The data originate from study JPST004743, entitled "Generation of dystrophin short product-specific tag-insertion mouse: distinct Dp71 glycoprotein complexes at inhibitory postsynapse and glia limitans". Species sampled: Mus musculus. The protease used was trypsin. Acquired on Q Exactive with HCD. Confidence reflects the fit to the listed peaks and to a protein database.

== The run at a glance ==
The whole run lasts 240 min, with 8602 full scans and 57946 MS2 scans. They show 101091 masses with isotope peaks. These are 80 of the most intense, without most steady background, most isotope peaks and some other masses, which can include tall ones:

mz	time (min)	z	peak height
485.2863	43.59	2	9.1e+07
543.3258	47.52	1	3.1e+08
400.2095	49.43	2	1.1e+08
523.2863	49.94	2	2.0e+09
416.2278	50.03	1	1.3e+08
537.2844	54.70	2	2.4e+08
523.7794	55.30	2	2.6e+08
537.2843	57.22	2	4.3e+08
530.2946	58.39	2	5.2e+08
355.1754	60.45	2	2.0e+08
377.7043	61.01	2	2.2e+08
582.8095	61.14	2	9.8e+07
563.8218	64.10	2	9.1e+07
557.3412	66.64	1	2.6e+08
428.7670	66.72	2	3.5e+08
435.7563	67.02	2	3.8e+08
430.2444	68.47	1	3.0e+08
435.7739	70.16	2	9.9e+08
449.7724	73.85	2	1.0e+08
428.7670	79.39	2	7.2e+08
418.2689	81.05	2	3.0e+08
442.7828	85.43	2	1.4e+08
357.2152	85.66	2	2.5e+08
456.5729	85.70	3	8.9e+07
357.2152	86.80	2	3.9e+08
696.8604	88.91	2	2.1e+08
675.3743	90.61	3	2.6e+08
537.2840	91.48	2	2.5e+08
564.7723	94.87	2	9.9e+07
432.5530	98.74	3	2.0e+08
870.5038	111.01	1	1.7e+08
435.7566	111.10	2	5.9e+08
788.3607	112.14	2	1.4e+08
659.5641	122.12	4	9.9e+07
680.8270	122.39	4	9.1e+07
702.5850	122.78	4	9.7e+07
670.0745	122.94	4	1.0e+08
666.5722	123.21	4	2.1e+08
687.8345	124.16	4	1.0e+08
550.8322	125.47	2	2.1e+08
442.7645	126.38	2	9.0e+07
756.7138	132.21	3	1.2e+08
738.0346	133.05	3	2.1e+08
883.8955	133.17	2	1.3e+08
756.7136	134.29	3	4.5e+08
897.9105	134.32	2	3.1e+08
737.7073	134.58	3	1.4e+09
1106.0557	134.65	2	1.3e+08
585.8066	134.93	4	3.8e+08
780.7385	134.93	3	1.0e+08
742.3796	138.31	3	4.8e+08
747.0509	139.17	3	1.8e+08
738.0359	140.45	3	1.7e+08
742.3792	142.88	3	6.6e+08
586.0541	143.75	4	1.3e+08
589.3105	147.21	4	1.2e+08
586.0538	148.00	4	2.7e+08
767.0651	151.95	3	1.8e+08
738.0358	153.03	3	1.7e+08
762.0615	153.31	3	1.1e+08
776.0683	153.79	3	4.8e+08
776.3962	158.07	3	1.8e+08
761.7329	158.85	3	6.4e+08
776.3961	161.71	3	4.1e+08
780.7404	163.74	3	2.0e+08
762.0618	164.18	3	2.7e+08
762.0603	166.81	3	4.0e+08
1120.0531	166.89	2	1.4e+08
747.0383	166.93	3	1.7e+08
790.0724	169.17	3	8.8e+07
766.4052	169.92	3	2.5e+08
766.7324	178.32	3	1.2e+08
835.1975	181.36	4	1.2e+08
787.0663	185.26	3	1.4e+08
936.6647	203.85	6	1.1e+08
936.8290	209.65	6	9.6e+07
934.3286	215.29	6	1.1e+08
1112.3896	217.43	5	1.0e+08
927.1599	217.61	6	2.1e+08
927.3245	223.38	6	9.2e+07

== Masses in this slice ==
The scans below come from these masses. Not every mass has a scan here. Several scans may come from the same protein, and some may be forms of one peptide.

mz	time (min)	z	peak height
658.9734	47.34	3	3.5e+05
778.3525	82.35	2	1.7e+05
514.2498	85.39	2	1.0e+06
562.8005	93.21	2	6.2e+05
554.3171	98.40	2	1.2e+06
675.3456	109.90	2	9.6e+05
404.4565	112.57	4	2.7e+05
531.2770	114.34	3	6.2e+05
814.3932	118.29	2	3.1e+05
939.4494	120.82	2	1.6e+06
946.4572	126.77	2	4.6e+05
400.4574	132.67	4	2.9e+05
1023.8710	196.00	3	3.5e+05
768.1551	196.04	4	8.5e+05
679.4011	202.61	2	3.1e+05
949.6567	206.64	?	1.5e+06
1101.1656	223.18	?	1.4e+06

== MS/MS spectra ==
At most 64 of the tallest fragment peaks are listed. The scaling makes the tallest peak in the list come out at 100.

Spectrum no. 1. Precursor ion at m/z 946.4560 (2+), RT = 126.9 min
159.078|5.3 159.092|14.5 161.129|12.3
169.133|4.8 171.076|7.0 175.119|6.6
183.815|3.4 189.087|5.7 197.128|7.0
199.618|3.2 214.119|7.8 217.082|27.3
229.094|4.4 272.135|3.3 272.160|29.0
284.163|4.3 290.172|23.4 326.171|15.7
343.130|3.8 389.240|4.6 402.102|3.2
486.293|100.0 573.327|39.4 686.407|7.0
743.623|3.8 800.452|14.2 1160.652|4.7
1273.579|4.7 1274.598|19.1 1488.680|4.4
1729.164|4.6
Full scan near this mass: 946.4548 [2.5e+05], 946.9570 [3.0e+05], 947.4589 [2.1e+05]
Best hit: TDTGENNNVFNLSPVE[Methyl]K - 0.60 or TDTGENNNVFNLSPVEK[Methyl] - 0.30
The site of the modification is ambiguous.
From: Membrane-associated phosphatidylinositol transfer protein 2 (Pitpnm2, Q6ZPQ6)
Peak identities for the first candidate:
290.172 → y2
389.240 → y3
486.293 → y4
573.327 → y5
686.407 → y6
800.452 → y7
217.082 → b2
272.160 → y2-H2O
189.087 → a2
159.078 → int(TG)
169.133 → int(PV-CO)
197.128 → int(PV)
214.119 → int(NV)
229.094 → int(NN)
284.163 → int(SPV)

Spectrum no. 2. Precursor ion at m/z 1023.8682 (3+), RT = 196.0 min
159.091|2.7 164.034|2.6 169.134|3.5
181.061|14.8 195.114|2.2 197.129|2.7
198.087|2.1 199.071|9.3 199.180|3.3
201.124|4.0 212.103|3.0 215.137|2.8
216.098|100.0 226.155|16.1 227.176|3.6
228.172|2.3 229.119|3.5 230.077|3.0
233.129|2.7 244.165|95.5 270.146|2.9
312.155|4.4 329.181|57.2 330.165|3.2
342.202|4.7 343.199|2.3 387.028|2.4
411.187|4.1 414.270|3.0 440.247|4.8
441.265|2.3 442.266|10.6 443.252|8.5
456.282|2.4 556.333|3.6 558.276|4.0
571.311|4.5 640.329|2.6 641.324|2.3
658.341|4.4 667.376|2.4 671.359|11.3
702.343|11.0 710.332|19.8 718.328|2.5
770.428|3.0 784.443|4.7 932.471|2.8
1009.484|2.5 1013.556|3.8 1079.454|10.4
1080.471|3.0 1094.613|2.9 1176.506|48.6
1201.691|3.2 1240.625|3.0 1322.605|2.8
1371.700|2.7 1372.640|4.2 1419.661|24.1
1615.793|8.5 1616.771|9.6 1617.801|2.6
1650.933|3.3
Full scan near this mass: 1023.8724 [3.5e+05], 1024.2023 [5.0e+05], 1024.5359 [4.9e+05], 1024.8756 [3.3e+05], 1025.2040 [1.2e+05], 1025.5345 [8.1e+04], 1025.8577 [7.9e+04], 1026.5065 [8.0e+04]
Best hit: SQLITDIIDIVKDPVPPSEYKTEEDPK - 0.90
From: Membrane-associated phosphatidylinositol transfer protein 2 (Pitpnm2, Q6ZPQ6)
Peak identities:
244.165 → y2
718.328 → y6
1009.484 → y8
1322.605 → y11
1419.661 → y12
710.332 → y12 2+
1615.793 → y14
216.098 → b2
329.181 → b3
442.266 → b4
658.341 → b6
1650.933 → b15
226.155 → y2-H2O
198.087 → b2-H2O
199.071 → b2-NH3
312.155 → b3-NH3
640.329 → b6-H2O
1094.613 → b10-H2O
414.270 → a4
169.134 → int(PV-CO)
195.114 → int(PP)
197.129 → int(PV)
199.180 → int(LI-CO)
201.124 → int(DI-CO)
227.176 → int(LI)
228.172 → int(VK)
229.119 → int(DI)
330.165 → int(ITD)
342.202 → int(DII)
343.199 → int(VKD)
411.187 → int(PPSE)
440.247 → int(VKDP)
443.252 → int(LITD)
456.282 → int(QLIT)
702.343 → int(PPSEYK)

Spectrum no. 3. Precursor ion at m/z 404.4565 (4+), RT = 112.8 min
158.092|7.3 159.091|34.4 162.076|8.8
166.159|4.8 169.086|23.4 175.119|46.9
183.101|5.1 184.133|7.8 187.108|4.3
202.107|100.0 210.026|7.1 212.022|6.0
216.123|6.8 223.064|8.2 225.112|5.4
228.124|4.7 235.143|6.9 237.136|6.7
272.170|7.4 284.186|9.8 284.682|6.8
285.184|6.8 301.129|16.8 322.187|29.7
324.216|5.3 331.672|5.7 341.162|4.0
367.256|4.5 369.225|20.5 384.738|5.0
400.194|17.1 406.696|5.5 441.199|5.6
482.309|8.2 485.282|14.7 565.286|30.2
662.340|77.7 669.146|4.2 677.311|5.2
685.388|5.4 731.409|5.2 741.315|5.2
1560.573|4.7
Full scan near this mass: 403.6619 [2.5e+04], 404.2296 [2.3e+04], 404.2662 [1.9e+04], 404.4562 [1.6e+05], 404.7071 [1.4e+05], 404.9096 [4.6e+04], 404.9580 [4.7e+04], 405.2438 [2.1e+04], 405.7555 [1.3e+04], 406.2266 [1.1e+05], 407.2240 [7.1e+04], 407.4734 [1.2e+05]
Best hit: VYHVGM[Oxidation]HIPGWFR - 0.90
From: Membrane-associated phosphatidylinositol transfer protein 2 (Pitpnm2, Q6ZPQ6)
Peak identities:
175.119 → y1
322.187 → y2
565.286 → y4
662.340 → y5
331.672 → y5 2+
400.194 → b3
158.092 → y1-NH3
235.143 → a2
237.136 → int(HV)
301.129 → int(YH)
341.162 → int(PGW)
159.091 → imm W

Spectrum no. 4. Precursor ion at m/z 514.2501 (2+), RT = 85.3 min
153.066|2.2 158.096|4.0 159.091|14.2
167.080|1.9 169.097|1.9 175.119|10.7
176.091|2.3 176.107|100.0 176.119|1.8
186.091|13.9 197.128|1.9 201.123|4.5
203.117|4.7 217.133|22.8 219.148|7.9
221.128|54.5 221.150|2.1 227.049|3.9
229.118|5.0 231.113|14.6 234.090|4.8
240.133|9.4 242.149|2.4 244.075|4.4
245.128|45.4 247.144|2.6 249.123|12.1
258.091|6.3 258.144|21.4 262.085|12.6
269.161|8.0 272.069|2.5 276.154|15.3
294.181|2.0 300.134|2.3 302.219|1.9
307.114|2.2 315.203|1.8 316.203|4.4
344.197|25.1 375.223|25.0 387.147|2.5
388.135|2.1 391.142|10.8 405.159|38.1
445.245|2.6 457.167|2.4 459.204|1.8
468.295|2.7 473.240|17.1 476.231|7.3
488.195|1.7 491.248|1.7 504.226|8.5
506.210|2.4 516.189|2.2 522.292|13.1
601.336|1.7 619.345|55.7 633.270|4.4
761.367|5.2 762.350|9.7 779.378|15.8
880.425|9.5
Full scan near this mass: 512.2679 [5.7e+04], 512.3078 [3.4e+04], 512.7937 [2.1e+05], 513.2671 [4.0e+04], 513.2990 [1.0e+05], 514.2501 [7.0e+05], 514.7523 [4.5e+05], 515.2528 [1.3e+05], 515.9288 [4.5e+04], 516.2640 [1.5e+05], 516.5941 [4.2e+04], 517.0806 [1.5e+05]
Best hit: FTC[Carbamidomethyl]PFVEK - 0.99
From: Membrane-associated phosphatidylinositol transfer protein 2 (Pitpnm2, Q6ZPQ6)
Peak identities:
276.154 → y2
375.223 → y3
522.292 → y4
619.345 → y5
779.378 → y6
880.425 → y7
249.123 → b2
506.210 → b4
258.144 → y2-H2O
601.336 → y5-H2O
761.367 → y6-H2O
762.350 → y6-NH3
231.113 → b2-H2O
391.142 → b3-H2O
488.195 → b4-H2O
221.128 → a2
344.197 → int(PFV)
405.159 → int(C[Carbamidomethyl]PF)
473.240 → int(PFVE)
504.226 → int(C[Carbamidomethyl]PFV)

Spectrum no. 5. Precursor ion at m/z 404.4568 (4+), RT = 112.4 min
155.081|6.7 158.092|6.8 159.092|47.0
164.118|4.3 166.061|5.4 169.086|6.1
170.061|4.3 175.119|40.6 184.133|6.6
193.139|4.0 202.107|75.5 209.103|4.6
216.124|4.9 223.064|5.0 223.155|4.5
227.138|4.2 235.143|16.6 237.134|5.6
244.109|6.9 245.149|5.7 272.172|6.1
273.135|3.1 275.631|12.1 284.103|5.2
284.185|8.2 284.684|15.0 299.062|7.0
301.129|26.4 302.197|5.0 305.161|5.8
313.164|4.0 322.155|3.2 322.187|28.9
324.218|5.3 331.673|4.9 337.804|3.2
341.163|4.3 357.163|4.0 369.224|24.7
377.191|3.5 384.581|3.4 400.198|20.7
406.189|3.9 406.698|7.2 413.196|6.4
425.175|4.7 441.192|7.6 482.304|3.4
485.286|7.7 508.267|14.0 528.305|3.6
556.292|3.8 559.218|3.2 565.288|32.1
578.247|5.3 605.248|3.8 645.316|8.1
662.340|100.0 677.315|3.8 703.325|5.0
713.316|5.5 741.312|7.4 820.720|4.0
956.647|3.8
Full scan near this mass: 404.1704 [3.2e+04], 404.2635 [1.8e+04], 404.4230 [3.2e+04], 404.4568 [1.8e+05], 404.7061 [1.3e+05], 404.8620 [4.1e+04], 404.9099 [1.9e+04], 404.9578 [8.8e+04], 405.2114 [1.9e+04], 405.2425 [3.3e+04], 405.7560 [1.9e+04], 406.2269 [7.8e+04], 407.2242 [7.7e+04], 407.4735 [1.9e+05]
The same precursor as scan 3 and at about the same time. Recurring here: that scan's b3, y1, y2, y4, y5 and y5 2+.
Best hit: VYHVGM[Oxidation]HIPGWFR - 0.99
From: Membrane-associated phosphatidylinositol transfer protein 2 (Pitpnm2, Q6ZPQ6)
Peak identities:
175.119 → y1
322.187 → y2
508.267 → y3
565.288 → y4
662.340 → y5
331.673 → y5 2+
400.198 → b3
556.292 → b5
703.325 → b6
158.092 → y1-NH3
305.161 → y2-NH3
645.316 → y5-NH3
235.143 → a2
155.081 → int(PG)
237.134 → int(HV)
244.109 → int(GW)
273.135 → int(YH-CO)
301.129 → int(YH)
341.163 → int(PGW)
441.192 → int(HVGM[Oxidation])
159.092 → imm W

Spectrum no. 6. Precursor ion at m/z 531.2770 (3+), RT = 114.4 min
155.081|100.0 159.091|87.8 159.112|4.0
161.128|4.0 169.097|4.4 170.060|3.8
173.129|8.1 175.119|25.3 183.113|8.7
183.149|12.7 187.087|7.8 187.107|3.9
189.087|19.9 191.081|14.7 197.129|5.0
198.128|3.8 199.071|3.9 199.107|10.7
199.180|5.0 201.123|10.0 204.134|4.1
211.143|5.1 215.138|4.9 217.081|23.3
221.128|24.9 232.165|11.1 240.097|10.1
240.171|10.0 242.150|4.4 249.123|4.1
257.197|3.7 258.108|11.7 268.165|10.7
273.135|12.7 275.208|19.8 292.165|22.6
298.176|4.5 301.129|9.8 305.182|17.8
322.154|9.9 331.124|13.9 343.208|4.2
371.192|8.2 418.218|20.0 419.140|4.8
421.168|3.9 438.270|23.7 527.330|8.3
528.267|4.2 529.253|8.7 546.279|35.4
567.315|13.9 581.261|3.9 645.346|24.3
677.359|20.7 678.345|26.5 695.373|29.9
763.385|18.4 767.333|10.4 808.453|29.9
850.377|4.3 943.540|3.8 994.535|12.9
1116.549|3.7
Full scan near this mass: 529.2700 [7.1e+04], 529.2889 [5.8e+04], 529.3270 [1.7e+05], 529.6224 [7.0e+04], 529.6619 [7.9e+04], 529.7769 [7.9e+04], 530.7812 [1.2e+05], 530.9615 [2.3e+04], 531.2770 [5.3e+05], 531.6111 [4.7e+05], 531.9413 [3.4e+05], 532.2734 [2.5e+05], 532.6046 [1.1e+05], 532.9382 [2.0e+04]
Best hit: GPLSENWIQEYKK - 0.99
From: Membrane-associated phosphatidylinositol transfer protein 2 (Pitpnm2, Q6ZPQ6)
Peak identities:
275.208 → y2
438.270 → y3
567.315 → y4
695.373 → y5
808.453 → y6
994.535 → y7
155.081 → b2
268.165 → b3
257.197 → y2-H2O
677.359 → y5-H2O
678.345 → y5-NH3
546.279 → y8-NH3 2+
581.261 → b6-NH3
767.333 → b7-NH3
240.171 → a3
173.129 → int(LS-CO)
183.113 → int(LS-H2O)
183.149 → int(PL-CO)
189.087 → int(SE-CO)
199.071 → int(SE-H2O)
201.123 → int(LS)
211.143 → int(PL)
217.081 → int(SE)
240.097 → int(QE-H2O)
242.150 → int(IQ)
258.108 → int(QE)
273.135 → int(NW-CO)
292.165 → int(YK)
298.176 → int(PLS)
301.129 → int(NW)
331.124 → int(SEN)
371.192 → int(IQE)
421.168 → int(QEY)
159.091 → imm W
Apparently also in the isolation window: YWKEQDVVQGWR/3 at m/z 531.93, with y1 175.119, y3 418.218, y5 645.346, b6 850.377, y9 1116.549

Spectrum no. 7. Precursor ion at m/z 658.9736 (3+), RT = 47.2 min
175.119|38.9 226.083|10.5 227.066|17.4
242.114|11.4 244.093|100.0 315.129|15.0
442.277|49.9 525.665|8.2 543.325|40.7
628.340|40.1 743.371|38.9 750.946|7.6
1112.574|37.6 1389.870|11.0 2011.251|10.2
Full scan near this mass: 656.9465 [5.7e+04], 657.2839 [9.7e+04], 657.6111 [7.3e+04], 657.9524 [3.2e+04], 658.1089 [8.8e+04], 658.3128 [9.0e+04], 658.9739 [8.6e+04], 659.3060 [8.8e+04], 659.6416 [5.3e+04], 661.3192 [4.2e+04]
Best hit: DQASGTTSDPGSKN[Deamidated]GEPLGR - 0.90
From: Membrane-associated phosphatidylinositol transfer protein 2 (Pitpnm2, Q6ZPQ6)
Peak identities:
175.119 → y1
442.277 → y4
628.340 → y6
743.371 → y7
1112.574 → y11
244.093 → b2
315.129 → b3
226.083 → b2-H2O
227.066 → b2-NH3
242.114 → int(PGS)

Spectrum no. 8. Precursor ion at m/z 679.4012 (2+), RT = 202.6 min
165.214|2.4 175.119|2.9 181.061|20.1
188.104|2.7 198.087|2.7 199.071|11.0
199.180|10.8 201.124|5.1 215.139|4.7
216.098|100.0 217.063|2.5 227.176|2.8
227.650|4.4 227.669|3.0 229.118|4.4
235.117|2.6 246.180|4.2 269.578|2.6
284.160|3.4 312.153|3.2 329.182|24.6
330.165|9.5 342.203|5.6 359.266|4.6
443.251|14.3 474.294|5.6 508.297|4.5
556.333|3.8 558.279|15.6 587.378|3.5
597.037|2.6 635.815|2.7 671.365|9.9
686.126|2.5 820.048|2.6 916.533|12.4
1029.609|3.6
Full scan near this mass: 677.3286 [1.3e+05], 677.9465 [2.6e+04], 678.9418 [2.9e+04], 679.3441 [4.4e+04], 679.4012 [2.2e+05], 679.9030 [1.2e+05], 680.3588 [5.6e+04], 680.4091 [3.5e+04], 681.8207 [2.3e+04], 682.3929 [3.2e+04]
Best hit: SQLITDIIDIVK - 0.99
From: Membrane-associated phosphatidylinositol transfer protein 2 (Pitpnm2, Q6ZPQ6)
Peak identities:
246.180 → y2
359.266 → y3
474.294 → y4
587.378 → y5
916.533 → y8
1029.609 → y9
216.098 → b2
329.182 → b3
198.087 → b2-H2O
199.071 → b2-NH3
312.153 → b3-NH3
188.104 → a2
199.180 → int(LI-CO)
201.124 → int(DI-CO)
215.139 → int(IT)
227.176 → int(LI)
229.118 → int(DI)
330.165 → int(ITD)
342.203 → int(DII)
443.251 → int(LITD)

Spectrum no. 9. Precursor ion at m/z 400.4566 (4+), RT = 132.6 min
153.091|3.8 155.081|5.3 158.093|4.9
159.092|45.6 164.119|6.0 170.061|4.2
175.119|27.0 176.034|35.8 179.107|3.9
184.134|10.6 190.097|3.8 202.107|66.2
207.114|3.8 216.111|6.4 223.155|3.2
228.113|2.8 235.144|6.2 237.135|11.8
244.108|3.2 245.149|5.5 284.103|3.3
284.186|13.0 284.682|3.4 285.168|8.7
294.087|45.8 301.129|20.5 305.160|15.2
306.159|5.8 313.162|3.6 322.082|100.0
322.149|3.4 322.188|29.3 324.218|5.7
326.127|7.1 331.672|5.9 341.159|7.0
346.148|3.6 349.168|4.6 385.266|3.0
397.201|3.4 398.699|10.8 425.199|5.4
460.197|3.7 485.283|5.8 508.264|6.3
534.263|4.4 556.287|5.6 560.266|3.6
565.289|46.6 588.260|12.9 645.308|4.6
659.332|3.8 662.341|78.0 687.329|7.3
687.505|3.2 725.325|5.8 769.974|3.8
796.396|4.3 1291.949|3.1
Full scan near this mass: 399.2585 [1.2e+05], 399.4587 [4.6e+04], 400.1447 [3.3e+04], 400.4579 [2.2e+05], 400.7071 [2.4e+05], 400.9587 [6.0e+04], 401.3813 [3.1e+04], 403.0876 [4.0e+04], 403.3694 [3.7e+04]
Against scan 3, the neutral mass is about 16.00 Da lighter. Shared peaks include scan 3's y1, y2, y4, y5 and y5 2+.
Best hit: VYHVGMHIPGWFR - 0.99
From: Membrane-associated phosphatidylinositol transfer protein 2 (Pitpnm2, Q6ZPQ6)
Peak identities:
175.119 → y1
322.188 → y2
508.264 → y3
565.289 → y4
662.341 → y5
331.672 → y5 2+
556.287 → b5
687.329 → b6
313.162 → b8 3+
158.093 → y1-NH3
305.160 → y2-NH3
645.308 → y5-NH3
235.144 → a2
659.332 → a6
326.127 → int(GMH)
341.159 → int(PGW)
425.199 → int(HVGM)
159.092 → imm W

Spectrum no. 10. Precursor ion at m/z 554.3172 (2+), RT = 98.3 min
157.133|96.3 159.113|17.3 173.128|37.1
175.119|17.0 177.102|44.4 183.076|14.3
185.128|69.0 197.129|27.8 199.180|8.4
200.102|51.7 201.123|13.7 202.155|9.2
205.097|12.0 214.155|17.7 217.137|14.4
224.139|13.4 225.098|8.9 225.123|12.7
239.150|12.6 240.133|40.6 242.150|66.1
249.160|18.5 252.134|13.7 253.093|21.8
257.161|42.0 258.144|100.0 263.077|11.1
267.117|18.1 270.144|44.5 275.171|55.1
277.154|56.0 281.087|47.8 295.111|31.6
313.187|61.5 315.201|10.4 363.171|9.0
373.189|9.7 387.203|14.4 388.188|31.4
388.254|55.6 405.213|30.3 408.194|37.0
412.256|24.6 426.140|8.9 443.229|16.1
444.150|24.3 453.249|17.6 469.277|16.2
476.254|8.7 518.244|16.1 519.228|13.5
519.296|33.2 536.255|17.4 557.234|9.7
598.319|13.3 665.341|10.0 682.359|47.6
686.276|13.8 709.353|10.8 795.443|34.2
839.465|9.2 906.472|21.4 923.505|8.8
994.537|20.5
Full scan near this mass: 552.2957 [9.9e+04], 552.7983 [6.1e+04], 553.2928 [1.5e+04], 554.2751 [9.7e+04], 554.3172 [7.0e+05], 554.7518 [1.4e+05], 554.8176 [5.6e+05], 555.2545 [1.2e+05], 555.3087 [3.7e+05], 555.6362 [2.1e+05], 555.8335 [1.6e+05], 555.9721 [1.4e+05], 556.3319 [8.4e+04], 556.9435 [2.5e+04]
Best hit: IAQLYMIQK - 0.99
From: Membrane-associated phosphatidylinositol transfer protein 2 (Pitpnm2, Q6ZPQ6)
Peak identities:
275.171 → y2
388.254 → y3
519.296 → y4
682.359 → y5
795.443 → y6
923.505 → y7
994.537 → y8
185.128 → b2
313.187 → b3
257.161 → y2-H2O
258.144 → y2-NH3
906.472 → y7-NH3
157.133 → a2
373.189 → int(MIQ)
405.213 → int(QLY)
408.194 → int(LYM)
536.255 → int(QLYM)

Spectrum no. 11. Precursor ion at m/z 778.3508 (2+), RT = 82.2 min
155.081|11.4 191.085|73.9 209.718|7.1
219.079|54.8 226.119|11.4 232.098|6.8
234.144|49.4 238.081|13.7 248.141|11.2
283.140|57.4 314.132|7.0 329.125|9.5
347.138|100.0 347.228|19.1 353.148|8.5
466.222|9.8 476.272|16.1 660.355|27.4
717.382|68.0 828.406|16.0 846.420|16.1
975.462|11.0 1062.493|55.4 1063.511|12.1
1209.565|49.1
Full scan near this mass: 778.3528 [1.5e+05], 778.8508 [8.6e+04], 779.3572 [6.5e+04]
Best hit: M[Oxidation]AQFSEEGPSELSK - 0.99
From: Membrane-associated phosphatidylinositol transfer protein 2 (Pitpnm2, Q6ZPQ6)
Peak identities:
234.144 → y2
347.228 → y3
476.272 → y4
660.355 → y6
717.382 → y7
846.420 → y8
975.462 → y9
1062.493 → y10
1209.565 → y11
219.079 → b2
347.138 → b3
828.406 → y8-H2O
155.081 → b2-CH4SO
283.140 → b3-CH4SO
329.125 → b3-H2O
191.085 → a2
314.132 → int(PSE)

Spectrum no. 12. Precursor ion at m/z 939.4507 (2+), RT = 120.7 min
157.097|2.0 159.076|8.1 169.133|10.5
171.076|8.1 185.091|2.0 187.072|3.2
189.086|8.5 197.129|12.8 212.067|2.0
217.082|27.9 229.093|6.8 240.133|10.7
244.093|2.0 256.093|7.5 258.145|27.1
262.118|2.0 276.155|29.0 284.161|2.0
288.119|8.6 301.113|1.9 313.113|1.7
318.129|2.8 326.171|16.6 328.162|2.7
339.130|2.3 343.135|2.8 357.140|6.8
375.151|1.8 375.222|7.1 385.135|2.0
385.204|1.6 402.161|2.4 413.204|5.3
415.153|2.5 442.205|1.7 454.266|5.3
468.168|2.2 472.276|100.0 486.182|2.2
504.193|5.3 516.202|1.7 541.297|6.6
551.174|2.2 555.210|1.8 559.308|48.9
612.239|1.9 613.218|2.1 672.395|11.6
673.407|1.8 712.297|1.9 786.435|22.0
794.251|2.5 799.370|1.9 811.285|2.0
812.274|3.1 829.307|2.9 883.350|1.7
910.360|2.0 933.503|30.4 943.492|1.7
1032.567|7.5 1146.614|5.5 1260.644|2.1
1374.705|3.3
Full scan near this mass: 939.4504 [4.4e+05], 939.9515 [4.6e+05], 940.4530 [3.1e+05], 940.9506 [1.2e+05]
Best hit: TDTGENNNVFNLSPVEK - 0.99
From: Membrane-associated phosphatidylinositol transfer protein 2 (Pitpnm2, Q6ZPQ6)
Peak identities:
276.155 → y2
375.222 → y3
472.276 → y4
559.308 → y5
672.395 → y6
786.435 → y7
933.503 → y8
1032.567 → y9
1146.614 → y10
1374.705 → y12
217.082 → b2
318.129 → b3
375.151 → b4
504.193 → b5
258.145 → y2-H2O
454.266 → y4-H2O
541.297 → y5-H2O
357.140 → b4-H2O
486.182 → b5-H2O
189.086 → a2
157.097 → int(SP-CO)
159.076 → int(TG)
169.133 → int(PV-CO)
185.091 → int(SP)
187.072 → int(GE)
197.129 → int(PV)
229.093 → int(NN)
244.093 → int(EN)
262.118 → int(FN)
284.161 → int(SPV)
288.119 → int(TGE)
301.113 → int(GEN)
326.171 → int(PVE)
328.162 → int(NNV)
343.135 → int(NNN)
402.161 → int(TGEN)
413.204 → int(SPVE)
442.205 → int(NNNV)

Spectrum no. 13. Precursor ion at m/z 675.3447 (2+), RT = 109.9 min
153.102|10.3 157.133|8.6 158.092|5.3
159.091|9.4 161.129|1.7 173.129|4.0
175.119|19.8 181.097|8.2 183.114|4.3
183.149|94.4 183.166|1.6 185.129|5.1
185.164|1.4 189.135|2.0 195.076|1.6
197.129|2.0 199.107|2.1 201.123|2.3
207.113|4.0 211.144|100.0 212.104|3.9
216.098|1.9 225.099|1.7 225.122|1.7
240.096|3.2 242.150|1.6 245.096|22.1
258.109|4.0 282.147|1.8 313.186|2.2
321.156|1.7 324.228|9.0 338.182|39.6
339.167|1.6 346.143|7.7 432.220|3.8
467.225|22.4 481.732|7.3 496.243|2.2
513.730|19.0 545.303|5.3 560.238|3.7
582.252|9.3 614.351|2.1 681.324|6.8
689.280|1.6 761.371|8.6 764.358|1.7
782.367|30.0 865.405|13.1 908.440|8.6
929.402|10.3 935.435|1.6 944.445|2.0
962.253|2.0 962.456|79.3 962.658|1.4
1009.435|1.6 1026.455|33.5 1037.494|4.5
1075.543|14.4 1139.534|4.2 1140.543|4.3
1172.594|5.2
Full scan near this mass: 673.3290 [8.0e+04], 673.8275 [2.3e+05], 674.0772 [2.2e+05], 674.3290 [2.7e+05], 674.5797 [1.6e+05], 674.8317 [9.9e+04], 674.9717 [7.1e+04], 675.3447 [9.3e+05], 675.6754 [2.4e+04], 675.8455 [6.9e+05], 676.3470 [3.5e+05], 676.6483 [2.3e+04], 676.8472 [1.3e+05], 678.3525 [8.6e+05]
Best hit: IPLPM[Oxidation]TVDEYR - 0.99
From: Membrane-associated phosphatidylinositol transfer protein 2 (Pitpnm2, Q6ZPQ6)
Peak identities:
175.119 → y1
338.182 → y2
467.225 → y3
582.252 → y4
681.324 → y5
782.367 → y6
929.402 → y7
1026.455 → y8
513.730 → y8 2+
1139.534 → y9
211.144 → b2
324.228 → b3
158.092 → y1-NH3
321.156 → y2-NH3
764.358 → y6-H2O
865.405 → y7-CH4SO
962.456 → y8-CH4SO
1009.435 → y8-NH3
481.732 → y8-CH4SO 2+
1075.543 → y9-CH4SO
1172.594 → y10-CH4SO
183.149 → a2
173.129 → int(TV-CO)
183.114 → int(TV-H2O)
201.123 → int(TV)
245.096 → int(PM[Oxidation])
346.143 → int(PM[Oxidation]T)
560.238 → int(PM[Oxidation]TVD)
689.280 → int(PM[Oxidation]TVDE)
1140.543 → y9 iso1

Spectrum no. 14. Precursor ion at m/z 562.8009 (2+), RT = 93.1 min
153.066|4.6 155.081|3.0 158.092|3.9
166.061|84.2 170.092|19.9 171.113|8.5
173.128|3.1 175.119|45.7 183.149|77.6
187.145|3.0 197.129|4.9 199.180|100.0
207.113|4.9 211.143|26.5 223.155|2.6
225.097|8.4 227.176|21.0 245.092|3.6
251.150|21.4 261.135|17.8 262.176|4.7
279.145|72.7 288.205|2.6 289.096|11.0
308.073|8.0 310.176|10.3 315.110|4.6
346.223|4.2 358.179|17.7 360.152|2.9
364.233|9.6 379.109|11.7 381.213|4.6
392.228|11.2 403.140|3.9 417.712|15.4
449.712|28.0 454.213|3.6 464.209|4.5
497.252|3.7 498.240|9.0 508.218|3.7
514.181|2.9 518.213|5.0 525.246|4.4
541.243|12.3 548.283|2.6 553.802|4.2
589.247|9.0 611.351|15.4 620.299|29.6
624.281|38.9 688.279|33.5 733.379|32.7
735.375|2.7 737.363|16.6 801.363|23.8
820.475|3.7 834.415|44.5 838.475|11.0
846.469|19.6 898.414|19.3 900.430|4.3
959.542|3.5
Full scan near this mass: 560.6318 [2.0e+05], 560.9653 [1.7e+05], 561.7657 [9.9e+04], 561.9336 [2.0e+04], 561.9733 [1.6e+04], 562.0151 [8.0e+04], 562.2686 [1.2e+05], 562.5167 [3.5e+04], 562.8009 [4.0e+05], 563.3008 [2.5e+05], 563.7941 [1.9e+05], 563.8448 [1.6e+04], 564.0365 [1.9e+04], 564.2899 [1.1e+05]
Best hit: LLPIM[Oxidation]C[Carbamidomethyl]AYK - 0.90
From: Membrane-associated phosphatidylinositol transfer protein 2 (Pitpnm2, Q6ZPQ6)
Peak identities:
310.176 → y2
381.213 → y3
541.243 → y4
688.279 → y5
801.363 → y6
898.414 → y7
449.712 → y7 2+
227.176 → b2
624.281 → y5-CH4SO
737.363 → y6-CH4SO
834.415 → y7-CH4SO
417.712 → y7-CH4SO 2+
199.180 → a2
358.179 → int(PIM[Oxidation])
379.109 → int(M[Oxidation]C[Carbamidomethyl]A)
518.213 → int(PIM[Oxidation]C[Carbamidomethyl])
589.247 → int(PIM[Oxidation]C[Carbamidomethyl]A)

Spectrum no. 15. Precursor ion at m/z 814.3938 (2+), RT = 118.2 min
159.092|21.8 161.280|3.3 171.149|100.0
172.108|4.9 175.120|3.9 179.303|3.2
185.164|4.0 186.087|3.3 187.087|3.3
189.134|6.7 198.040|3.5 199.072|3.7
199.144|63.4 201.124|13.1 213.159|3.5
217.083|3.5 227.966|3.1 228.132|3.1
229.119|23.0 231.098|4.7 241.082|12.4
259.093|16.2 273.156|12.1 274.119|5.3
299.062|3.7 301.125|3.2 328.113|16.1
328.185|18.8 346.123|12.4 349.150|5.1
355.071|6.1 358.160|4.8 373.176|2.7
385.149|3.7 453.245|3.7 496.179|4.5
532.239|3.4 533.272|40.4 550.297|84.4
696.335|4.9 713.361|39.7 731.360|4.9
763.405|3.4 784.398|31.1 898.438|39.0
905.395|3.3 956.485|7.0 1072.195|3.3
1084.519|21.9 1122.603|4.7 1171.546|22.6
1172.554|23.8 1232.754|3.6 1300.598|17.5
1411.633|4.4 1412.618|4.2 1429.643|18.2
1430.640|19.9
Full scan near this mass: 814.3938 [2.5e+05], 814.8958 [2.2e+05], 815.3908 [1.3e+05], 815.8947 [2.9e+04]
Best hit: VVEESWNAYPYTR[Methyl] - 0.90
From: Membrane-associated phosphatidylinositol transfer protein 2 (Pitpnm2, Q6ZPQ6)
Peak identities:
189.134 → y1
453.245 → y3
550.297 → y4
713.361 → y5
784.398 → y6
898.438 → y7
1084.519 → y8
1171.546 → y9
1300.598 → y10
1429.643 → y11
199.144 → b2
328.185 → b3
172.108 → y1-NH3
273.156 → y2-NH3
533.272 → y4-NH3
696.335 → y5-NH3
1411.633 → y11-H2O
1412.618 → y11-NH3
171.149 → a2
186.087 → int(NA)
199.072 → int(ES-H2O)
201.124 → int(VE-CO)
217.083 → int(ES)
229.119 → int(VE)
231.098 → int(EE-CO)
241.082 → int(EE-H2O)
259.093 → int(EE)
274.119 → int(SW)
328.113 → int(EES-H2O)
346.123 → int(EES)
349.150 → int(NAY)
358.160 → int(VEE)
159.092 → imm W
1172.554 → y9 iso1
1430.640 → y11 iso1

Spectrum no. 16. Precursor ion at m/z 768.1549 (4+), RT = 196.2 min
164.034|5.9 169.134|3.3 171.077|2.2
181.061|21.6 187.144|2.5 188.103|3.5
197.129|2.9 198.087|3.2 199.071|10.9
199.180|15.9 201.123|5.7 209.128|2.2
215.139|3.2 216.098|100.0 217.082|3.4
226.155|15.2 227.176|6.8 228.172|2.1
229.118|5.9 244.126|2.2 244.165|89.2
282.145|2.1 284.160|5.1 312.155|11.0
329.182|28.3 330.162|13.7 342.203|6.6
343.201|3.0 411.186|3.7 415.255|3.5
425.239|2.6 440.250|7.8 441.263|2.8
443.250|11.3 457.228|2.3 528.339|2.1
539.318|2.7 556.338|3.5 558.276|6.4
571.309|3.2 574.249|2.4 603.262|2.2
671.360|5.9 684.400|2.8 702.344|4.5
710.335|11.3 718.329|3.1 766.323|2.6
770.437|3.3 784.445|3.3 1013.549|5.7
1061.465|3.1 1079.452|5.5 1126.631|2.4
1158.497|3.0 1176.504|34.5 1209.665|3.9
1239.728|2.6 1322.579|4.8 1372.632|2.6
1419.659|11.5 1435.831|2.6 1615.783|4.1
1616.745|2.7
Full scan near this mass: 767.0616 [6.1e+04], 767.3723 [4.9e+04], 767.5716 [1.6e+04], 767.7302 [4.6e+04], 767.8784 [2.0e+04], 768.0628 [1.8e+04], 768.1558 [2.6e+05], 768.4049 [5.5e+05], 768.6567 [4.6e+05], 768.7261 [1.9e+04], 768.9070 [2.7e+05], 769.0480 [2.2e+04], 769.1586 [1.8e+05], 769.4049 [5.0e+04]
Same neutral mass as scan 2, in a different charge state and at about the same time. The peaks in common include scan 2's b2, b3, y2, y6, y12, y12 2+ and y14.
Best hit: SQLITDIIDIVKDPVPPSEYKTEEDPK - 0.60 or another sequence or form - 0.40
From: Membrane-associated phosphatidylinositol transfer protein 2 (Pitpnm2, Q6ZPQ6), if the peptide is right
Peak identities:
244.165 → y2
718.329 → y6
1419.659 → y12
710.335 → y12 2+
1615.783 → y14
216.098 → b2
329.182 → b3
226.155 → y2-H2O
198.087 → b2-H2O
199.071 → b2-NH3
312.155 → b3-NH3
425.239 → b4-NH3
188.103 → a2
169.134 → int(PV-CO)
187.144 → int(IT-CO)
197.129 → int(PV)
199.180 → int(LI-CO)
201.123 → int(DI-CO)
215.139 → int(IT)
217.082 → int(TD)
227.176 → int(LI)
228.172 → int(VK)
229.118 → int(DI)
282.145 → int(PPS)
342.203 → int(DII)
411.186 → int(PPSE)
440.250 → int(VKDP)
443.250 → int(LITD)
457.228 → int(DIID)
574.249 → int(PPSEY)
702.344 → int(PPSEYK)

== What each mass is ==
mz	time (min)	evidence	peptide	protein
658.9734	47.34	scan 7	DQASGTTSDPGSKN[Deamidated]GEPLGR	Pitpnm2
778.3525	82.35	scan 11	M[Oxidation]AQFSEEGPSELSK	Pitpnm2
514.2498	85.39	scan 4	FTC[Carbamidomethyl]PFVEK	Pitpnm2
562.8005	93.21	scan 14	LLPIM[Oxidation]C[Carbamidomethyl]AYK	Pitpnm2
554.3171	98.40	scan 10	IAQLYMIQK	Pitpnm2
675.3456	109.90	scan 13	IPLPM[Oxidation]TVDEYR	Pitpnm2
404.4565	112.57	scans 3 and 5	VYHVGM[Oxidation]HIPGWFR	Pitpnm2
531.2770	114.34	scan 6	GPLSENWIQEYKK	Pitpnm2
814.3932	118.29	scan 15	VVEESWNAYPYTR[Methyl]	Pitpnm2
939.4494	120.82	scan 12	TDTGENNNVFNLSPVEK	Pitpnm2
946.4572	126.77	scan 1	TDTGENNNVFNLSPVE[Methyl]K (site uncertain)	Pitpnm2
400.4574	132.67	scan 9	VYHVGMHIPGWFR	Pitpnm2
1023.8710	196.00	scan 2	SQLITDIIDIVKDPVPPSEYKTEEDPK	Pitpnm2
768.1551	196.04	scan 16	SQLITDIIDIVKDPVPPSEYKTEEDPK (uncertain)	Pitpnm2, if the peptide is right
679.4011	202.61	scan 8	SQLITDIIDIVK	Pitpnm2
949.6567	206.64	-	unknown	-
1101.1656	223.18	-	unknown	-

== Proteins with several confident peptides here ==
- Scans 1, 2, 3, 4, 5, 6, 7, 8, 9, 10, 11, 12, 13, 14 and 15: 12 peptides of Membrane-associated phosphatidylinositol transfer protein 2 (Pitpnm2, Q6ZPQ6). These scans cover residues 8-27, 62-74, 84-96, 99-106, 117-160, 170-182, 184-192, 257-270 and 276-295 of its 1335 residues. Scan 16 may belong here too.